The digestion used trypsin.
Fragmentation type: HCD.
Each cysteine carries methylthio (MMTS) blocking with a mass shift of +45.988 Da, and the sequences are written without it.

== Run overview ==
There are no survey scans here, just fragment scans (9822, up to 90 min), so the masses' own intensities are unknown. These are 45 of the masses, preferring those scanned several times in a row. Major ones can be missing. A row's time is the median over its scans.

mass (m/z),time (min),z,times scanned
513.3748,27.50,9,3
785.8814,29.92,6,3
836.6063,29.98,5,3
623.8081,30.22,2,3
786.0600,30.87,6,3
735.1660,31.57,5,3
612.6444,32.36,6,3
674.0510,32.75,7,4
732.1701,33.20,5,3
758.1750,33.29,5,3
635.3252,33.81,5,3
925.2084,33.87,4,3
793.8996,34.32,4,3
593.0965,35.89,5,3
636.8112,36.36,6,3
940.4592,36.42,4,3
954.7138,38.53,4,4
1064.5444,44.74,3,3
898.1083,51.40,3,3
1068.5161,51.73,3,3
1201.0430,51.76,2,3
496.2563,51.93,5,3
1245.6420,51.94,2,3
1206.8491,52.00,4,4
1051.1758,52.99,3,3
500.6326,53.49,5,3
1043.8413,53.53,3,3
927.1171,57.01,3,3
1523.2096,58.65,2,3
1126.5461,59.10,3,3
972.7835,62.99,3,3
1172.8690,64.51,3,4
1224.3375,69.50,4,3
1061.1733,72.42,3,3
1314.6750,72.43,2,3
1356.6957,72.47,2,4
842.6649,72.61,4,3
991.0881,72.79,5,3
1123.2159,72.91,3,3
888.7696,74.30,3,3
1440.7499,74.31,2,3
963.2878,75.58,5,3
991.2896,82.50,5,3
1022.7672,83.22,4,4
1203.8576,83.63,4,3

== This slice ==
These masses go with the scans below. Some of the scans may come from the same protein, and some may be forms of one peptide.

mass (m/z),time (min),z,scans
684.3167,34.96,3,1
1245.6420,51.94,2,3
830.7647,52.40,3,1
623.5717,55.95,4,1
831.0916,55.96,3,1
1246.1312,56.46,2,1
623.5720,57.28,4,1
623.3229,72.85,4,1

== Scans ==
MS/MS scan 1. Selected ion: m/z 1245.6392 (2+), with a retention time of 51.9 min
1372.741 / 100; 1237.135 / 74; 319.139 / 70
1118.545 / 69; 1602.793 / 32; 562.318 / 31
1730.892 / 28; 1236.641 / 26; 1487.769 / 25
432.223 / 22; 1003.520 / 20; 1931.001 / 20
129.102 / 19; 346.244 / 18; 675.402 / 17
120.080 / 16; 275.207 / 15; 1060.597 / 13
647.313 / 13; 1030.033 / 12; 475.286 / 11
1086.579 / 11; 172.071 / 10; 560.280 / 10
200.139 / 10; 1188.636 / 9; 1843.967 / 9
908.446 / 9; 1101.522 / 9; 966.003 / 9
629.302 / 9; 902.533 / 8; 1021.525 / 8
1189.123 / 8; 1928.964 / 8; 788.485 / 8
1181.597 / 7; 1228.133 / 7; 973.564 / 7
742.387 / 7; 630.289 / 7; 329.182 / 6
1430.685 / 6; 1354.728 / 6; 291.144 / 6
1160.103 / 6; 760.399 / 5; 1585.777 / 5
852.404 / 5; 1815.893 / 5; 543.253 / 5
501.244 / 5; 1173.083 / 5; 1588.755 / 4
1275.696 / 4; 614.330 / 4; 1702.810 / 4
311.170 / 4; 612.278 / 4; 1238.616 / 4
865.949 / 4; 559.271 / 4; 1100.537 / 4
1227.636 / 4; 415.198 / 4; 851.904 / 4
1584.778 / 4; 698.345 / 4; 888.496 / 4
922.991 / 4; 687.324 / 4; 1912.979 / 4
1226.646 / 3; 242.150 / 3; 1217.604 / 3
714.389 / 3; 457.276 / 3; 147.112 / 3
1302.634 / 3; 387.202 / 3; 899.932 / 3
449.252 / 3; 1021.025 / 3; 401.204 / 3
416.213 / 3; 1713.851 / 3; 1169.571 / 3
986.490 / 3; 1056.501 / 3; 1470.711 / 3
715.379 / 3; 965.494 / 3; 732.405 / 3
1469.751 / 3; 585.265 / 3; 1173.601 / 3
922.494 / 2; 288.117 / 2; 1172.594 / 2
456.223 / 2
Plausible peptides:
1) NGFIQSLKDDPSQSANLLSEAKK (0.99)
Peak assignments: 147.11 y1 | 275.21 y2 | 346.24 y3 | 475.29 y4 | 562.32 y5 | 675.40 y6 | 788.49 y7 | 902.53 y8 | 973.56 y9 | 1060.60 y10 | 1275.70 y12 | 1372.74 y13 | 1487.77 y14 | 1602.79 y15 | 1730.89 y16 | 865.95 y16^2 | 1843.97 y17 | 922.49 y17^2 | 1931.00 y18 | 966.00 y18^2 | 1030.03 y19^2 | 1086.58 y20^2 | 1160.10 y21^2 | 172.07 b2 | 319.14 b3 | 432.22 b4 | 560.28 b5 | 647.31 b6 | 760.40 b7 | 888.50 b8 | 1003.52 b9 | 1118.55 b10 | 1302.63 b12 | 1430.69 b13 | 1588.76 b15 | 1702.81 b16 | 851.90 b16^2 | 1815.89 b17 | 908.45 b17^2 | 1928.96 b18 | 1172.59 b22^2 | 129.10 y1-H2O | 457.28 y4-H2O | 1354.73 y13-H2O | 1469.75 y14-H2O | 1584.78 y15-H2O | 1585.78 y15-NH3 | 1713.85 y16-NH3 | 1912.98 y18-H2O | 1021.03 y19-H2O^2 | 1021.53 y19-NH3^2 | 415.20 b4-NH3 | 543.25 b5-NH3 | 629.30 b6-H2O | 630.29 b6-NH3 | 742.39 b7-H2O | 986.49 b9-NH3 | 1100.54 b10-H2O | 1101.52 b10-NH3 | 899.93 b17-NH3^2 | 291.14 a3 | 732.41 a7 | 1236.64 p-H2O^2 | 1237.14 p-NH3^2 | 200.14 int AK | 242.15 int IQ | 288.12 int SEA | 311.17 int IQS-H2O | 329.18 int IQS | 401.20 int LSEA | 416.21 int SEAK | 585.27 int PSQSAN | 120.08 imm(F) | 852.40 b16^2 isotope | 922.99 y17^2 isotope

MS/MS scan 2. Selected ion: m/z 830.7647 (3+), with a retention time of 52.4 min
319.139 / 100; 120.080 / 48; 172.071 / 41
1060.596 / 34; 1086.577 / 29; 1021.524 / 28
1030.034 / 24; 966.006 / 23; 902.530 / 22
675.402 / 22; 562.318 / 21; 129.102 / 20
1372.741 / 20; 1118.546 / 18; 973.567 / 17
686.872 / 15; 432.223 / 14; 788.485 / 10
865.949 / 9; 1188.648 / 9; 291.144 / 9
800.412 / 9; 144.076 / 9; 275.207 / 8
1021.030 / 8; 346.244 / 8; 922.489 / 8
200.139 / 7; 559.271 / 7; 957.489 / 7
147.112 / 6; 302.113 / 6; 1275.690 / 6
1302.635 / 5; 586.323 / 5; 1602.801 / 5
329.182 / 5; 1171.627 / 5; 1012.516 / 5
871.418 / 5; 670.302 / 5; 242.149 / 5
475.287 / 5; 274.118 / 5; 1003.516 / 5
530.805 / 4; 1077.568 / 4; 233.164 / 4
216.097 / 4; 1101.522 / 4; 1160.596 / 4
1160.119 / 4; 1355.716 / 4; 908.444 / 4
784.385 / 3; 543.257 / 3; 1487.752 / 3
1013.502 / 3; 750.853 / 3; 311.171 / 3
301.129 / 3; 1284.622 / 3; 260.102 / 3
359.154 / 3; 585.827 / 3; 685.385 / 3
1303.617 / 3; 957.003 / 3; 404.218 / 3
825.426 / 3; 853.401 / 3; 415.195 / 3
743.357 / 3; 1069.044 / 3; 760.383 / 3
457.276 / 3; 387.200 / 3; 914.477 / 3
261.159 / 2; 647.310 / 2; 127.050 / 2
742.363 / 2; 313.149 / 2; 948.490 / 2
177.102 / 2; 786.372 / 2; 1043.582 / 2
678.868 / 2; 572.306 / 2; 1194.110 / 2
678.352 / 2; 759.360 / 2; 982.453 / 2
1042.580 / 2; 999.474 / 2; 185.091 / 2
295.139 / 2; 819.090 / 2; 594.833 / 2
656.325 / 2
The same neutral mass as scan 1, in a different charge state and at about the same time. Recurring here: scan 1's y13, y15, y16^2, y17^2, y18^2, y19^2, y20^2 and y21^2.
Plausible peptides:
1) NGFIQSLKDDPSQSANLLSEAKK (0.99)
Peak assignments: 147.11 y1 | 275.21 y2 | 346.24 y3 | 475.29 y4 | 562.32 y5 | 675.40 y6 | 788.49 y7 | 902.53 y8 | 973.57 y9 | 1060.60 y10 | 530.81 y10^2 | 1188.65 y11 | 594.83 y11^2 | 1275.69 y12 | 1372.74 y13 | 686.87 y13^2 | 1602.80 y15 | 865.95 y16^2 | 922.49 y17^2 | 966.01 y18^2 | 1030.03 y19^2 | 1086.58 y20^2 | 1160.12 y21^2 | 172.07 b2 | 319.14 b3 | 432.22 b4 | 647.31 b6 | 1003.52 b9 | 1118.55 b10 | 1302.64 b12 | 759.36 b14^2 | 908.44 b17^2 | 129.10 y1-H2O | 457.28 y4-H2O | 1042.58 y10-H2O | 1171.63 y11-NH3 | 585.83 y11-H2O^2 | 586.32 y11-NH3^2 | 1355.72 y13-NH3 | 957.00 y18-H2O^2 | 957.49 y18-NH3^2 | 1021.03 y19-H2O^2 | 1021.52 y19-NH3^2 | 1077.57 y20-H2O^2 | 301.13 b3-H2O | 302.11 b3-NH3 | 415.20 b4-NH3 | 543.26 b5-NH3 | 1101.52 b10-NH3 | 1284.62 b12-H2O | 750.85 b14-NH3^2 | 786.37 b15-NH3^2 | 144.08 a2 | 291.14 a3 | 185.09 int PS | 200.14 int AK | 216.10 int QS | 233.16 int FI-CO | 242.15 int IQ | 261.16 int FI | 295.14 int PSQ-H2O | 311.17 int IQS-H2O | 313.15 int PSQ | 329.18 int IQS | 359.15 int KDD | 120.08 imm(F) | 1043.58 y10-H2O isotope

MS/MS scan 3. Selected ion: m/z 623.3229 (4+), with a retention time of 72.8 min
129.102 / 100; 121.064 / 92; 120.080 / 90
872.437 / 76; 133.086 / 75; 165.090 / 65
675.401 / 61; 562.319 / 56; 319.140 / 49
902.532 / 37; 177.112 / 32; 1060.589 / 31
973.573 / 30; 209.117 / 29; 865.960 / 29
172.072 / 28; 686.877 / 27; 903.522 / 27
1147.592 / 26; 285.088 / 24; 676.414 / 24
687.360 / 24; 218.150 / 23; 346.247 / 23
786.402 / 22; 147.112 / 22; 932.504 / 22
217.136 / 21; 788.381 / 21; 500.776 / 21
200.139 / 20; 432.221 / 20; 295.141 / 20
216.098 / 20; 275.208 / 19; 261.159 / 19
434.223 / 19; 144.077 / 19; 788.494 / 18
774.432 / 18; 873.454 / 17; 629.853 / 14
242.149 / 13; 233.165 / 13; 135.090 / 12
Same neutral mass as scan 1, at another charge, but 21 min later. Shared peaks include scan 1's y3, y5, y6, y7, y8, y9, y10 and y16^2.
Plausible peptides:
1) NGFIQSLKDDPSQSANLLSEAKK (0.99)
Peak assignments: 147.11 y1 | 275.21 y2 | 346.25 y3 | 562.32 y5 | 675.40 y6 | 788.49 y7 | 902.53 y8 | 973.57 y9 | 1060.59 y10 | 686.88 y13^2 | 865.96 y16^2 | 172.07 b2 | 319.14 b3 | 432.22 b4 | 129.10 y1-H2O | 144.08 a2 | 120.08 imm(F)

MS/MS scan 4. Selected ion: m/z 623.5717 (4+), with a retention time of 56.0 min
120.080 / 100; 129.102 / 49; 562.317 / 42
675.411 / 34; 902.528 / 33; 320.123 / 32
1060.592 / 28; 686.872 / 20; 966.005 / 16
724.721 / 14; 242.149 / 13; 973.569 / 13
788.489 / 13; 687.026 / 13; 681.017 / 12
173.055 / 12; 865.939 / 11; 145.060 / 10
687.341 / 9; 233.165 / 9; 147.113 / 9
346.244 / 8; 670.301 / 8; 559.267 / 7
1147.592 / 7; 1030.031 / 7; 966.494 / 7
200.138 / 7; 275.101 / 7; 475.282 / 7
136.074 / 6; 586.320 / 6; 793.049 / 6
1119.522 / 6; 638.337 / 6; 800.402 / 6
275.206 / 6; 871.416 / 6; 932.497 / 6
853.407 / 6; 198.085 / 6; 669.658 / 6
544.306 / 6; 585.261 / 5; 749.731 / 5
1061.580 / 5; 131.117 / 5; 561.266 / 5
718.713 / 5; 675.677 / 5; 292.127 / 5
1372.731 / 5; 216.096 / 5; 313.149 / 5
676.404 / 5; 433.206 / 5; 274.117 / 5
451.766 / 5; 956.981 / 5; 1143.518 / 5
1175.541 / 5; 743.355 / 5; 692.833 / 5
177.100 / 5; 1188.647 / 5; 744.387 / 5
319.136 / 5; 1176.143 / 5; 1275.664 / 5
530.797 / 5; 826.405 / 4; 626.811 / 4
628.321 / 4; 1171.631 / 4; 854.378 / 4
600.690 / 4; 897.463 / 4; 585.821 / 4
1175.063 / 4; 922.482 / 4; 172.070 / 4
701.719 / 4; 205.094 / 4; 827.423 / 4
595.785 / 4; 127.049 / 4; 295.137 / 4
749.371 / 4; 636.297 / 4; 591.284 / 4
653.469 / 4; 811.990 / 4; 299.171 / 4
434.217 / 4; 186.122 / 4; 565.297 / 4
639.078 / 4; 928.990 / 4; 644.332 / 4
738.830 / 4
Relative to scan 2, this peptide measures about 0.99 Da heavier. Recurring here: scan 2's y10^2, y11, y13, y13^2, y16^2, y17^2, y18^2 and y19^2. Moved by the same mass: that scan's b2 to 173.06, b3 to 320.12, b4 to 433.21, b10 to 1119.52.
Plausible peptides:
1) N[Deamidated]GFIQSLKDDPSQSANLLSEAKK (0.95)
Peak assignments: 147.11 y1 | 275.21 y2 | 346.24 y3 | 475.28 y4 | 562.32 y5 | 675.41 y6 | 788.49 y7 | 902.53 y8 | 451.77 y8^2 | 973.57 y9 | 1060.59 y10 | 530.80 y10^2 | 1188.65 y11 | 638.34 y12^2 | 1372.73 y13 | 686.87 y13^2 | 744.39 y14^2 | 865.94 y16^2 | 922.48 y17^2 | 966.01 y18^2 | 644.33 y18^3 | 1030.03 y19^2 | 687.03 y19^3 | 724.72 y20^3 | 173.06 b2 | 320.12 b3 | 433.21 b4 | 561.27 b5 | 1119.52 b10 | 129.10 y1-H2O | 544.31 y5-H2O | 1171.63 y11-NH3 | 585.82 y11-H2O^2 | 586.32 y11-NH3^2 | 956.98 b18-NH3^2 | 145.06 a2 | 292.13 a3 | 198.09 int QS-H2O | 200.14 int AK | 216.10 int QS | 242.15 int IQ | 295.14 int PSQ-H2O | 299.17 int ANL | 313.15 int PSQ | 585.26 int PSQSAN | 120.08 imm(F)

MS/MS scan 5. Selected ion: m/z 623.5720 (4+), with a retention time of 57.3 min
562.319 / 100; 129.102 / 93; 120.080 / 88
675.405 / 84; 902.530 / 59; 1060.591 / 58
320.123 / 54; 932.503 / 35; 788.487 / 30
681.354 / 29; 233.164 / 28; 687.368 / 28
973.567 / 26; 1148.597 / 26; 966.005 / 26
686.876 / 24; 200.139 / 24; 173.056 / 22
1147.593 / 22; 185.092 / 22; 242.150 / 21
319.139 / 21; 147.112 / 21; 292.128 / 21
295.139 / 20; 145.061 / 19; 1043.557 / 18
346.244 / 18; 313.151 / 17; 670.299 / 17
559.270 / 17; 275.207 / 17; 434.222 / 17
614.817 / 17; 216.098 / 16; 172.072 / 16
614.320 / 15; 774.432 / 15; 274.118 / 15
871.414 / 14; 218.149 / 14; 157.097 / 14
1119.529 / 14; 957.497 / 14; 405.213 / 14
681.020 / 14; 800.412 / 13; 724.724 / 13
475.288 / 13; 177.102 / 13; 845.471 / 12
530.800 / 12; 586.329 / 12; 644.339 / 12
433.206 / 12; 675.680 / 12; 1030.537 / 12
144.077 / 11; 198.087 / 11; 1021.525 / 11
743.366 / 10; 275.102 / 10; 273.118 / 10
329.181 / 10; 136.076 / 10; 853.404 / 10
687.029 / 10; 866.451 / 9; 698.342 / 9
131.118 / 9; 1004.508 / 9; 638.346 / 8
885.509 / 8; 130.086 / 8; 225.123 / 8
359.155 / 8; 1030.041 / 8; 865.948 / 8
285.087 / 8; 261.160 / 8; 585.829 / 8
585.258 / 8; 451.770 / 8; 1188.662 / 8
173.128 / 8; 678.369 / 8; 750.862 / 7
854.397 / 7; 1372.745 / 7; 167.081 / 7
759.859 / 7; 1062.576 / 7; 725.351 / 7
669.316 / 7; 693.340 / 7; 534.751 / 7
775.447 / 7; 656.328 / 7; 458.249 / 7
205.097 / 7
Same precursor as scan 4. Recurring here: that scan's y13, y13^2, y16^2, y18^2, y18^3, y19^2, y19^3 and y20^3.
Plausible peptides:
1) N[Deamidated]GFIQSLKDDPSQSANLLSEAKK (0.95)
Peak assignments: 147.11 y1 | 275.21 y2 | 346.24 y3 | 475.29 y4 | 562.32 y5 | 675.41 y6 | 788.49 y7 | 902.53 y8 | 451.77 y8^2 | 973.57 y9 | 1060.59 y10 | 530.80 y10^2 | 1188.66 y11 | 638.35 y12^2 | 1372.75 y13 | 686.88 y13^2 | 458.25 y13^3 | 865.95 y16^2 | 966.01 y18^2 | 644.34 y18^3 | 1030.04 y19^2 | 687.03 y19^3 | 724.72 y20^3 | 173.06 b2 | 320.12 b3 | 433.21 b4 | 1004.51 b9 | 1119.53 b10 | 759.86 b14^2 | 129.10 y1-H2O | 130.09 y1-NH3 | 885.51 y8-NH3 | 1043.56 y10-NH3 | 585.83 y11-H2O^2 | 586.33 y11-NH3^2 | 678.37 y13-NH3^2 | 957.50 y18-NH3^2 | 1021.53 y19-NH3^2 | 743.37 b7-H2O | 750.86 b14-H2O^2 | 145.06 a2 | 292.13 a3 | 405.21 a4 | 157.10 int PS-CO | 167.08 int PS-H2O | 177.10 int GF-CO | 185.09 int PS | 198.09 int QS-H2O | 200.14 int AK | 205.10 int GF | 216.10 int QS | 233.16 int FI-CO | 242.15 int IQ | 261.16 int FI | 273.12 int SAN | 295.14 int PSQ-H2O | 313.15 int PSQ | 329.18 int IQS | 359.16 int KDD | 120.08 imm(F) | 866.45 y16^2 isotope | 1030.54 y19^2 isotope

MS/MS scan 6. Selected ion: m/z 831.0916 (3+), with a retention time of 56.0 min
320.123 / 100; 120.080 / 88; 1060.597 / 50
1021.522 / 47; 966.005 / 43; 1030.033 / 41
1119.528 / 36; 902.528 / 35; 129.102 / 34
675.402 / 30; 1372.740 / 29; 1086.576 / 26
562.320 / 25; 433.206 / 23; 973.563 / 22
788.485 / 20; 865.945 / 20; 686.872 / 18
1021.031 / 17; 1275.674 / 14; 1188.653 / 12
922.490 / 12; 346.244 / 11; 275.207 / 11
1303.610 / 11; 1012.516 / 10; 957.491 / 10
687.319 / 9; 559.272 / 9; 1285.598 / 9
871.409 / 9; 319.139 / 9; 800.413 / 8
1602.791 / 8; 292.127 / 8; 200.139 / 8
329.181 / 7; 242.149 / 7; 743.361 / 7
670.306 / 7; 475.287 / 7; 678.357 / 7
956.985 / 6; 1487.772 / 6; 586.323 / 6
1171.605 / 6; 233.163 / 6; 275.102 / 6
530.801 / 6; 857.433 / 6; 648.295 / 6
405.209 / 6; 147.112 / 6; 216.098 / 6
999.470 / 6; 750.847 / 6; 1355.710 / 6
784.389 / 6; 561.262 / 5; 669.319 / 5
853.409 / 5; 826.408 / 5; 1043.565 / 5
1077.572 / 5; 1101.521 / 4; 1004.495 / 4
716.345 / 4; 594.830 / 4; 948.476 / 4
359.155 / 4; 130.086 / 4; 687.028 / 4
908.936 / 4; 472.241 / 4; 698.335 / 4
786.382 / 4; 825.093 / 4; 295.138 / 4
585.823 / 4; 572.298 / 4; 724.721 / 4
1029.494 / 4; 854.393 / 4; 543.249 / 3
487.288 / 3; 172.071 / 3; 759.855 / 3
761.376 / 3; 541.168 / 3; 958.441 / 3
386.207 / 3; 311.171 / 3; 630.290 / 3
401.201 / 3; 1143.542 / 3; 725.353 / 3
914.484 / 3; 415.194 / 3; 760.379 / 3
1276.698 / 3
Same neutral mass as scan 4, at another charge and at about the same time. The peaks in common include that scan's y11, y13, y13^2, y16^2, y17^2, y18^2, y19^2 and y20^3.
Plausible peptides:
1) N[Deamidated]GFIQSLKDDPSQSANLLSEAKK (0.98)
Peak assignments: 147.11 y1 | 275.21 y2 | 346.24 y3 | 475.29 y4 | 562.32 y5 | 675.40 y6 | 788.49 y7 | 902.53 y8 | 973.56 y9 | 487.29 y9^2 | 1060.60 y10 | 530.80 y10^2 | 1188.65 y11 | 594.83 y11^2 | 1275.67 y12 | 1372.74 y13 | 686.87 y13^2 | 1487.77 y14 | 1602.79 y15 | 865.95 y16^2 | 922.49 y17^2 | 966.01 y18^2 | 1030.03 y19^2 | 1086.58 y20^2 | 724.72 y20^3 | 320.12 b3 | 433.21 b4 | 561.26 b5 | 648.30 b6 | 761.38 b7 | 1004.50 b9 | 1119.53 b10 | 1303.61 b12 | 716.35 b13^2 | 759.86 b14^2 | 908.94 b17^2 | 129.10 y1-H2O | 130.09 y1-NH3 | 1043.57 y10-NH3 | 585.82 y11-H2O^2 | 586.32 y11-NH3^2 | 1355.71 y13-NH3 | 678.36 y13-NH3^2 | 857.43 y16-NH3^2 | 957.49 y18-NH3^2 | 1021.03 y19-H2O^2 | 1021.52 y19-NH3^2 | 1077.57 y20-H2O^2 | 415.19 b4-H2O | 543.25 b5-H2O | 630.29 b6-H2O | 1101.52 b10-H2O | 1285.60 b12-H2O | 750.85 b14-H2O^2 | 292.13 a3 | 405.21 a4 | 825.09 p-H2O^3 | 200.14 int AK | 216.10 int QS | 242.15 int IQ | 311.17 int IQS-H2O | 329.18 int IQS | 359.16 int KDD | 401.20 int LSEA | 472.24 int LKDD | 120.08 imm(F)

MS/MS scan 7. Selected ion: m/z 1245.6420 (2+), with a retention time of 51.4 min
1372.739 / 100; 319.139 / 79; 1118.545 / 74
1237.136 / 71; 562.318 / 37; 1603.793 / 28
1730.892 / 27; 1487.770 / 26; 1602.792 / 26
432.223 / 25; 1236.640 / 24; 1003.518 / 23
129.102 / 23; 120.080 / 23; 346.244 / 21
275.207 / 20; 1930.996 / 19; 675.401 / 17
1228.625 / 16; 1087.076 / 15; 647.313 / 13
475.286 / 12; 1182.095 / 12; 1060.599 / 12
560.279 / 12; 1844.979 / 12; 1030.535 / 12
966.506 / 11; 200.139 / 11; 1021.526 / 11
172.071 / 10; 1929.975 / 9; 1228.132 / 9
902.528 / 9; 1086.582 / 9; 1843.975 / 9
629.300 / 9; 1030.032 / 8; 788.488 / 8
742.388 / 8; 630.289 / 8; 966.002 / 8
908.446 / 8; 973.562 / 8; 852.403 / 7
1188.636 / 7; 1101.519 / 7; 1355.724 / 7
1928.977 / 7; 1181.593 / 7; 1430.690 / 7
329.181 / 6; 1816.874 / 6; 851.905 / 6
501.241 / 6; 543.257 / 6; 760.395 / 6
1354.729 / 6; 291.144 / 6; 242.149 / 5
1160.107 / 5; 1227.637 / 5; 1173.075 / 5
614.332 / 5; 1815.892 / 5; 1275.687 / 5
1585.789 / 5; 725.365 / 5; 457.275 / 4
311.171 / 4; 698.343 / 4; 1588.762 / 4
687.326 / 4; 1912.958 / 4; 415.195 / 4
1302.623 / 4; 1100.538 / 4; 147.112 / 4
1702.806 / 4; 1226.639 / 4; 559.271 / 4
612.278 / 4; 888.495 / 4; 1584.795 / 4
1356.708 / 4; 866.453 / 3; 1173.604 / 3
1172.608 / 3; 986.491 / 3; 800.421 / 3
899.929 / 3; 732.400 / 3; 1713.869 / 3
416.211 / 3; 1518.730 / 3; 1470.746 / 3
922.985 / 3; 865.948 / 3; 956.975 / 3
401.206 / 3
The same neutral mass as scan 2, at another charge. Recurring here: scan 2's y12, y13, y15, y16^2, y18^2, y19^2, y20^2 and y21^2.
Plausible peptides:
1) NGFIQSLKDDPSQSANLLSEAKK (0.99)
Peak assignments: 147.11 y1 | 275.21 y2 | 346.24 y3 | 475.29 y4 | 562.32 y5 | 675.40 y6 | 788.49 y7 | 902.53 y8 | 973.56 y9 | 1060.60 y10 | 1275.69 y12 | 1372.74 y13 | 1487.77 y14 | 1602.79 y15 | 1730.89 y16 | 865.95 y16^2 | 1843.98 y17 | 1931.00 y18 | 966.00 y18^2 | 1030.03 y19^2 | 1086.58 y20^2 | 1160.11 y21^2 | 172.07 b2 | 319.14 b3 | 432.22 b4 | 560.28 b5 | 647.31 b6 | 760.40 b7 | 888.50 b8 | 1003.52 b9 | 1118.55 b10 | 1302.62 b12 | 1430.69 b13 | 1588.76 b15 | 1702.81 b16 | 851.91 b16^2 | 1815.89 b17 | 908.45 b17^2 | 1928.98 b18 | 129.10 y1-H2O | 457.28 y4-H2O | 1354.73 y13-H2O | 1355.72 y13-NH3 | 1470.75 y14-NH3 | 1584.80 y15-H2O | 1713.87 y16-NH3 | 1021.53 y19-NH3^2 | 415.20 b4-NH3 | 543.26 b5-NH3 | 629.30 b6-H2O | 630.29 b6-NH3 | 742.39 b7-H2O | 986.49 b9-NH3 | 1100.54 b10-H2O | 1101.52 b10-NH3 | 899.93 b17-NH3^2 | 291.14 a3 | 732.40 a7 | 1236.64 p-H2O^2 | 1237.14 p-NH3^2 | 200.14 int AK | 242.15 int IQ | 311.17 int IQS-H2O | 329.18 int IQS | 416.21 int SEAK | 120.08 imm(F) | 852.40 b16^2 isotope | 866.45 y16^2 isotope | 966.51 y18^2 isotope | 1030.54 y19^2 isotope | 1087.08 y20^2 isotope | 1585.79 y15-H2O isotope | 1603.79 y15 isotope | 1844.98 y17 isotope | 1929.98 b18 isotope

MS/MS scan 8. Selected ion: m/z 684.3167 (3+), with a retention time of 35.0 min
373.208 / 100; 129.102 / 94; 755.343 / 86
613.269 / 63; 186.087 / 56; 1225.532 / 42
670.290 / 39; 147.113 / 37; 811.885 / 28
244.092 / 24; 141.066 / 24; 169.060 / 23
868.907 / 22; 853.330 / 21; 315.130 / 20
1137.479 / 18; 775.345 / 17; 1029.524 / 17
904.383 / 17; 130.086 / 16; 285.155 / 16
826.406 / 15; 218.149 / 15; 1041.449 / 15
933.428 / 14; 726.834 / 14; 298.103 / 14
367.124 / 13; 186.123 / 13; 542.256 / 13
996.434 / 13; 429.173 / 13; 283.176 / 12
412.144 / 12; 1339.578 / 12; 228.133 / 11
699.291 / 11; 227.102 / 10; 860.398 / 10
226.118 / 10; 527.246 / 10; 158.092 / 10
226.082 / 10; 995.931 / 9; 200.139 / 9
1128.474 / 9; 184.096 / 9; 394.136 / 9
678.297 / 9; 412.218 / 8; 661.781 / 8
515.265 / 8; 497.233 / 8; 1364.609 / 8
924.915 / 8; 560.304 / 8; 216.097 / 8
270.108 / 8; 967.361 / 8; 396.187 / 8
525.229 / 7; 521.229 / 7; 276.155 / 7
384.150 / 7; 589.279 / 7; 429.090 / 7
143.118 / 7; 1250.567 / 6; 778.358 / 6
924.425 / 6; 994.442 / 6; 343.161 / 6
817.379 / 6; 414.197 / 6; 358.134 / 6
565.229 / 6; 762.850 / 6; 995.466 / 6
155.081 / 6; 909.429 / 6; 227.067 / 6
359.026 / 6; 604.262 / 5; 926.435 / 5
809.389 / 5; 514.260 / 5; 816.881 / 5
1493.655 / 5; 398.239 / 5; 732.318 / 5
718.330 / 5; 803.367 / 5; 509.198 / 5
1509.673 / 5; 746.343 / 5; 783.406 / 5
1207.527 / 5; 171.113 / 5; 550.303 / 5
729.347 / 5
Plausible peptides:
1) ANENLGLNPSHEGETDPEK (0.99)
Peak assignments: 147.11 y1 | 276.16 y2 | 373.21 y3 | 589.28 y5 | 718.33 y6 | 775.35 y7 | 904.38 y8 | 1041.45 y9 | 521.23 y9^2 | 1128.47 y10 | 1225.53 y11 | 613.27 y11^2 | 1339.58 y12 | 670.29 y12^2 | 726.83 y13^2 | 1509.67 y14 | 755.34 y14^2 | 811.89 y15^2 | 868.91 y16^2 | 933.43 y17^2 | 186.09 b2 | 315.13 b3 | 429.17 b4 | 542.26 b5 | 826.41 b8 | 129.10 y1-H2O | 130.09 y1-NH3 | 1207.53 y11-H2O | 604.26 y11-H2O^2 | 661.78 y12-NH3^2 | 746.34 y14-H2O^2 | 803.37 y15-NH3^2 | 860.40 y16-NH3^2 | 924.43 y17-H2O^2 | 924.92 y17-NH3^2 | 169.06 b2-NH3 | 298.10 b3-NH3 | 412.14 b4-NH3 | 525.23 b5-NH3 | 158.09 a2 | 514.26 a5 | 143.12 int LG-CO | 171.11 int LG | 200.14 int NL-CO | 216.10 int NE-CO | 226.08 int NE-H2O | 227.10 int PE | 228.13 int NL | 244.09 int NE | 285.16 int NLG | 358.13 int NEN | 398.24 int NLGL | 412.22 int LNPS | 414.20 int ENLG

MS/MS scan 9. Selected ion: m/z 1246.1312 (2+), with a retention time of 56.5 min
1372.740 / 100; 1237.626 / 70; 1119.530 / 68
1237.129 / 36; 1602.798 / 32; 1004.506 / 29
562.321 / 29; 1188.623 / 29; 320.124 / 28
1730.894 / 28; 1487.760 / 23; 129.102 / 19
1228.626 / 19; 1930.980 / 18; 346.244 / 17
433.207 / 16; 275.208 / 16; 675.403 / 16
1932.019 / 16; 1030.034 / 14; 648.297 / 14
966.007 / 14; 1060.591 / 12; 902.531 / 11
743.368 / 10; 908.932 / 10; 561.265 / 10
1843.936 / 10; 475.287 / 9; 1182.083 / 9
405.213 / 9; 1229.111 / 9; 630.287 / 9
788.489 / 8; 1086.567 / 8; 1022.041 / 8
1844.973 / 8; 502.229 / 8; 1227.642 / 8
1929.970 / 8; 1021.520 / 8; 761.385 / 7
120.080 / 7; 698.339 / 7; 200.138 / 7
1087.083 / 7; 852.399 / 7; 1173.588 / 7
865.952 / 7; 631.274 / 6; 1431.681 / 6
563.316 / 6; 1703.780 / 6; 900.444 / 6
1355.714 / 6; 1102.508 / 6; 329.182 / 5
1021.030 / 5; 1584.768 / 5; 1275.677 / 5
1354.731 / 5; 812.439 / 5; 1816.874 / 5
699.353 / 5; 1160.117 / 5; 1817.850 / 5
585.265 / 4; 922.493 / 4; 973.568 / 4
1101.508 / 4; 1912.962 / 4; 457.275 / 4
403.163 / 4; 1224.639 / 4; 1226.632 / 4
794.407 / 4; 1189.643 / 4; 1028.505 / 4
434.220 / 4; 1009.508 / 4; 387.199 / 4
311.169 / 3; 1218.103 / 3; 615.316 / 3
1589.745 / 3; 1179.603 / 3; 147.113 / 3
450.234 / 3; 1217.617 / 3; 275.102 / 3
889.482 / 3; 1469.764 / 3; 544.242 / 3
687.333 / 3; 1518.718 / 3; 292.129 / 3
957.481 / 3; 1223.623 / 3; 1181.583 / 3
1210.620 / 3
The same neutral mass as scan 6, in a different charge state. Recurring here: scan 6's y13, y14, y15, y16^2, y17^2, y18^2, y19^2 and y20^2.
Plausible peptides:
1) N[Deamidated]GFIQSLKDDPSQSANLLSEAKK (0.99)
Peak assignments: 147.11 y1 | 275.21 y2 | 346.24 y3 | 475.29 y4 | 562.32 y5 | 675.40 y6 | 788.49 y7 | 902.53 y8 | 973.57 y9 | 1060.59 y10 | 1275.68 y12 | 1372.74 y13 | 1487.76 y14 | 1602.80 y15 | 1730.89 y16 | 865.95 y16^2 | 922.49 y17^2 | 966.01 y18^2 | 1030.03 y19^2 | 1086.57 y20^2 | 1160.12 y21^2 | 1188.62 y22^2 | 320.12 b3 | 433.21 b4 | 561.27 b5 | 648.30 b6 | 761.39 b7 | 889.48 b8 | 1004.51 b9 | 1119.53 b10 | 1431.68 b13 | 1518.72 b14 | 1589.75 b15 | 1703.78 b16 | 852.40 b16^2 | 1816.87 b17 | 908.93 b17^2 | 1929.97 b18 | 129.10 y1-H2O | 457.28 y4-H2O | 1354.73 y13-H2O | 1355.71 y13-NH3 | 1469.76 y14-H2O | 1584.77 y15-H2O | 957.48 y18-NH3^2 | 1021.03 y19-H2O^2 | 1021.52 y19-NH3^2 | 1179.60 y22-H2O^2 | 544.24 b5-NH3 | 630.29 b6-H2O | 631.27 b6-NH3 | 743.37 b7-H2O | 1101.51 b10-H2O | 1102.51 b10-NH3 | 292.13 a3 | 405.21 a4 | 1237.13 p-H2O^2 | 1237.63 p-NH3^2 | 200.14 int AK | 311.17 int IQS-H2O | 329.18 int IQS | 585.27 int PSQSAN | 120.08 imm(F)

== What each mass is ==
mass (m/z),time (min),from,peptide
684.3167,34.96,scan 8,ANENLGLNPSHEGETDPEK
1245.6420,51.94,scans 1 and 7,NGFIQSLKDDPSQSANLLSEAKK
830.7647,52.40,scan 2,NGFIQSLKDDPSQSANLLSEAKK
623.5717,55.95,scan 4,N[Deamidated]GFIQSLKDDPSQSANLLSEAKK
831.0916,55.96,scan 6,N[Deamidated]GFIQSLKDDPSQSANLLSEAKK
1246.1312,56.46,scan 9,N[Deamidated]GFIQSLKDDPSQSANLLSEAKK
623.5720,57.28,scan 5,N[Deamidated]GFIQSLKDDPSQSANLLSEAKK
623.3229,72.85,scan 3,NGFIQSLKDDPSQSANLLSEAKK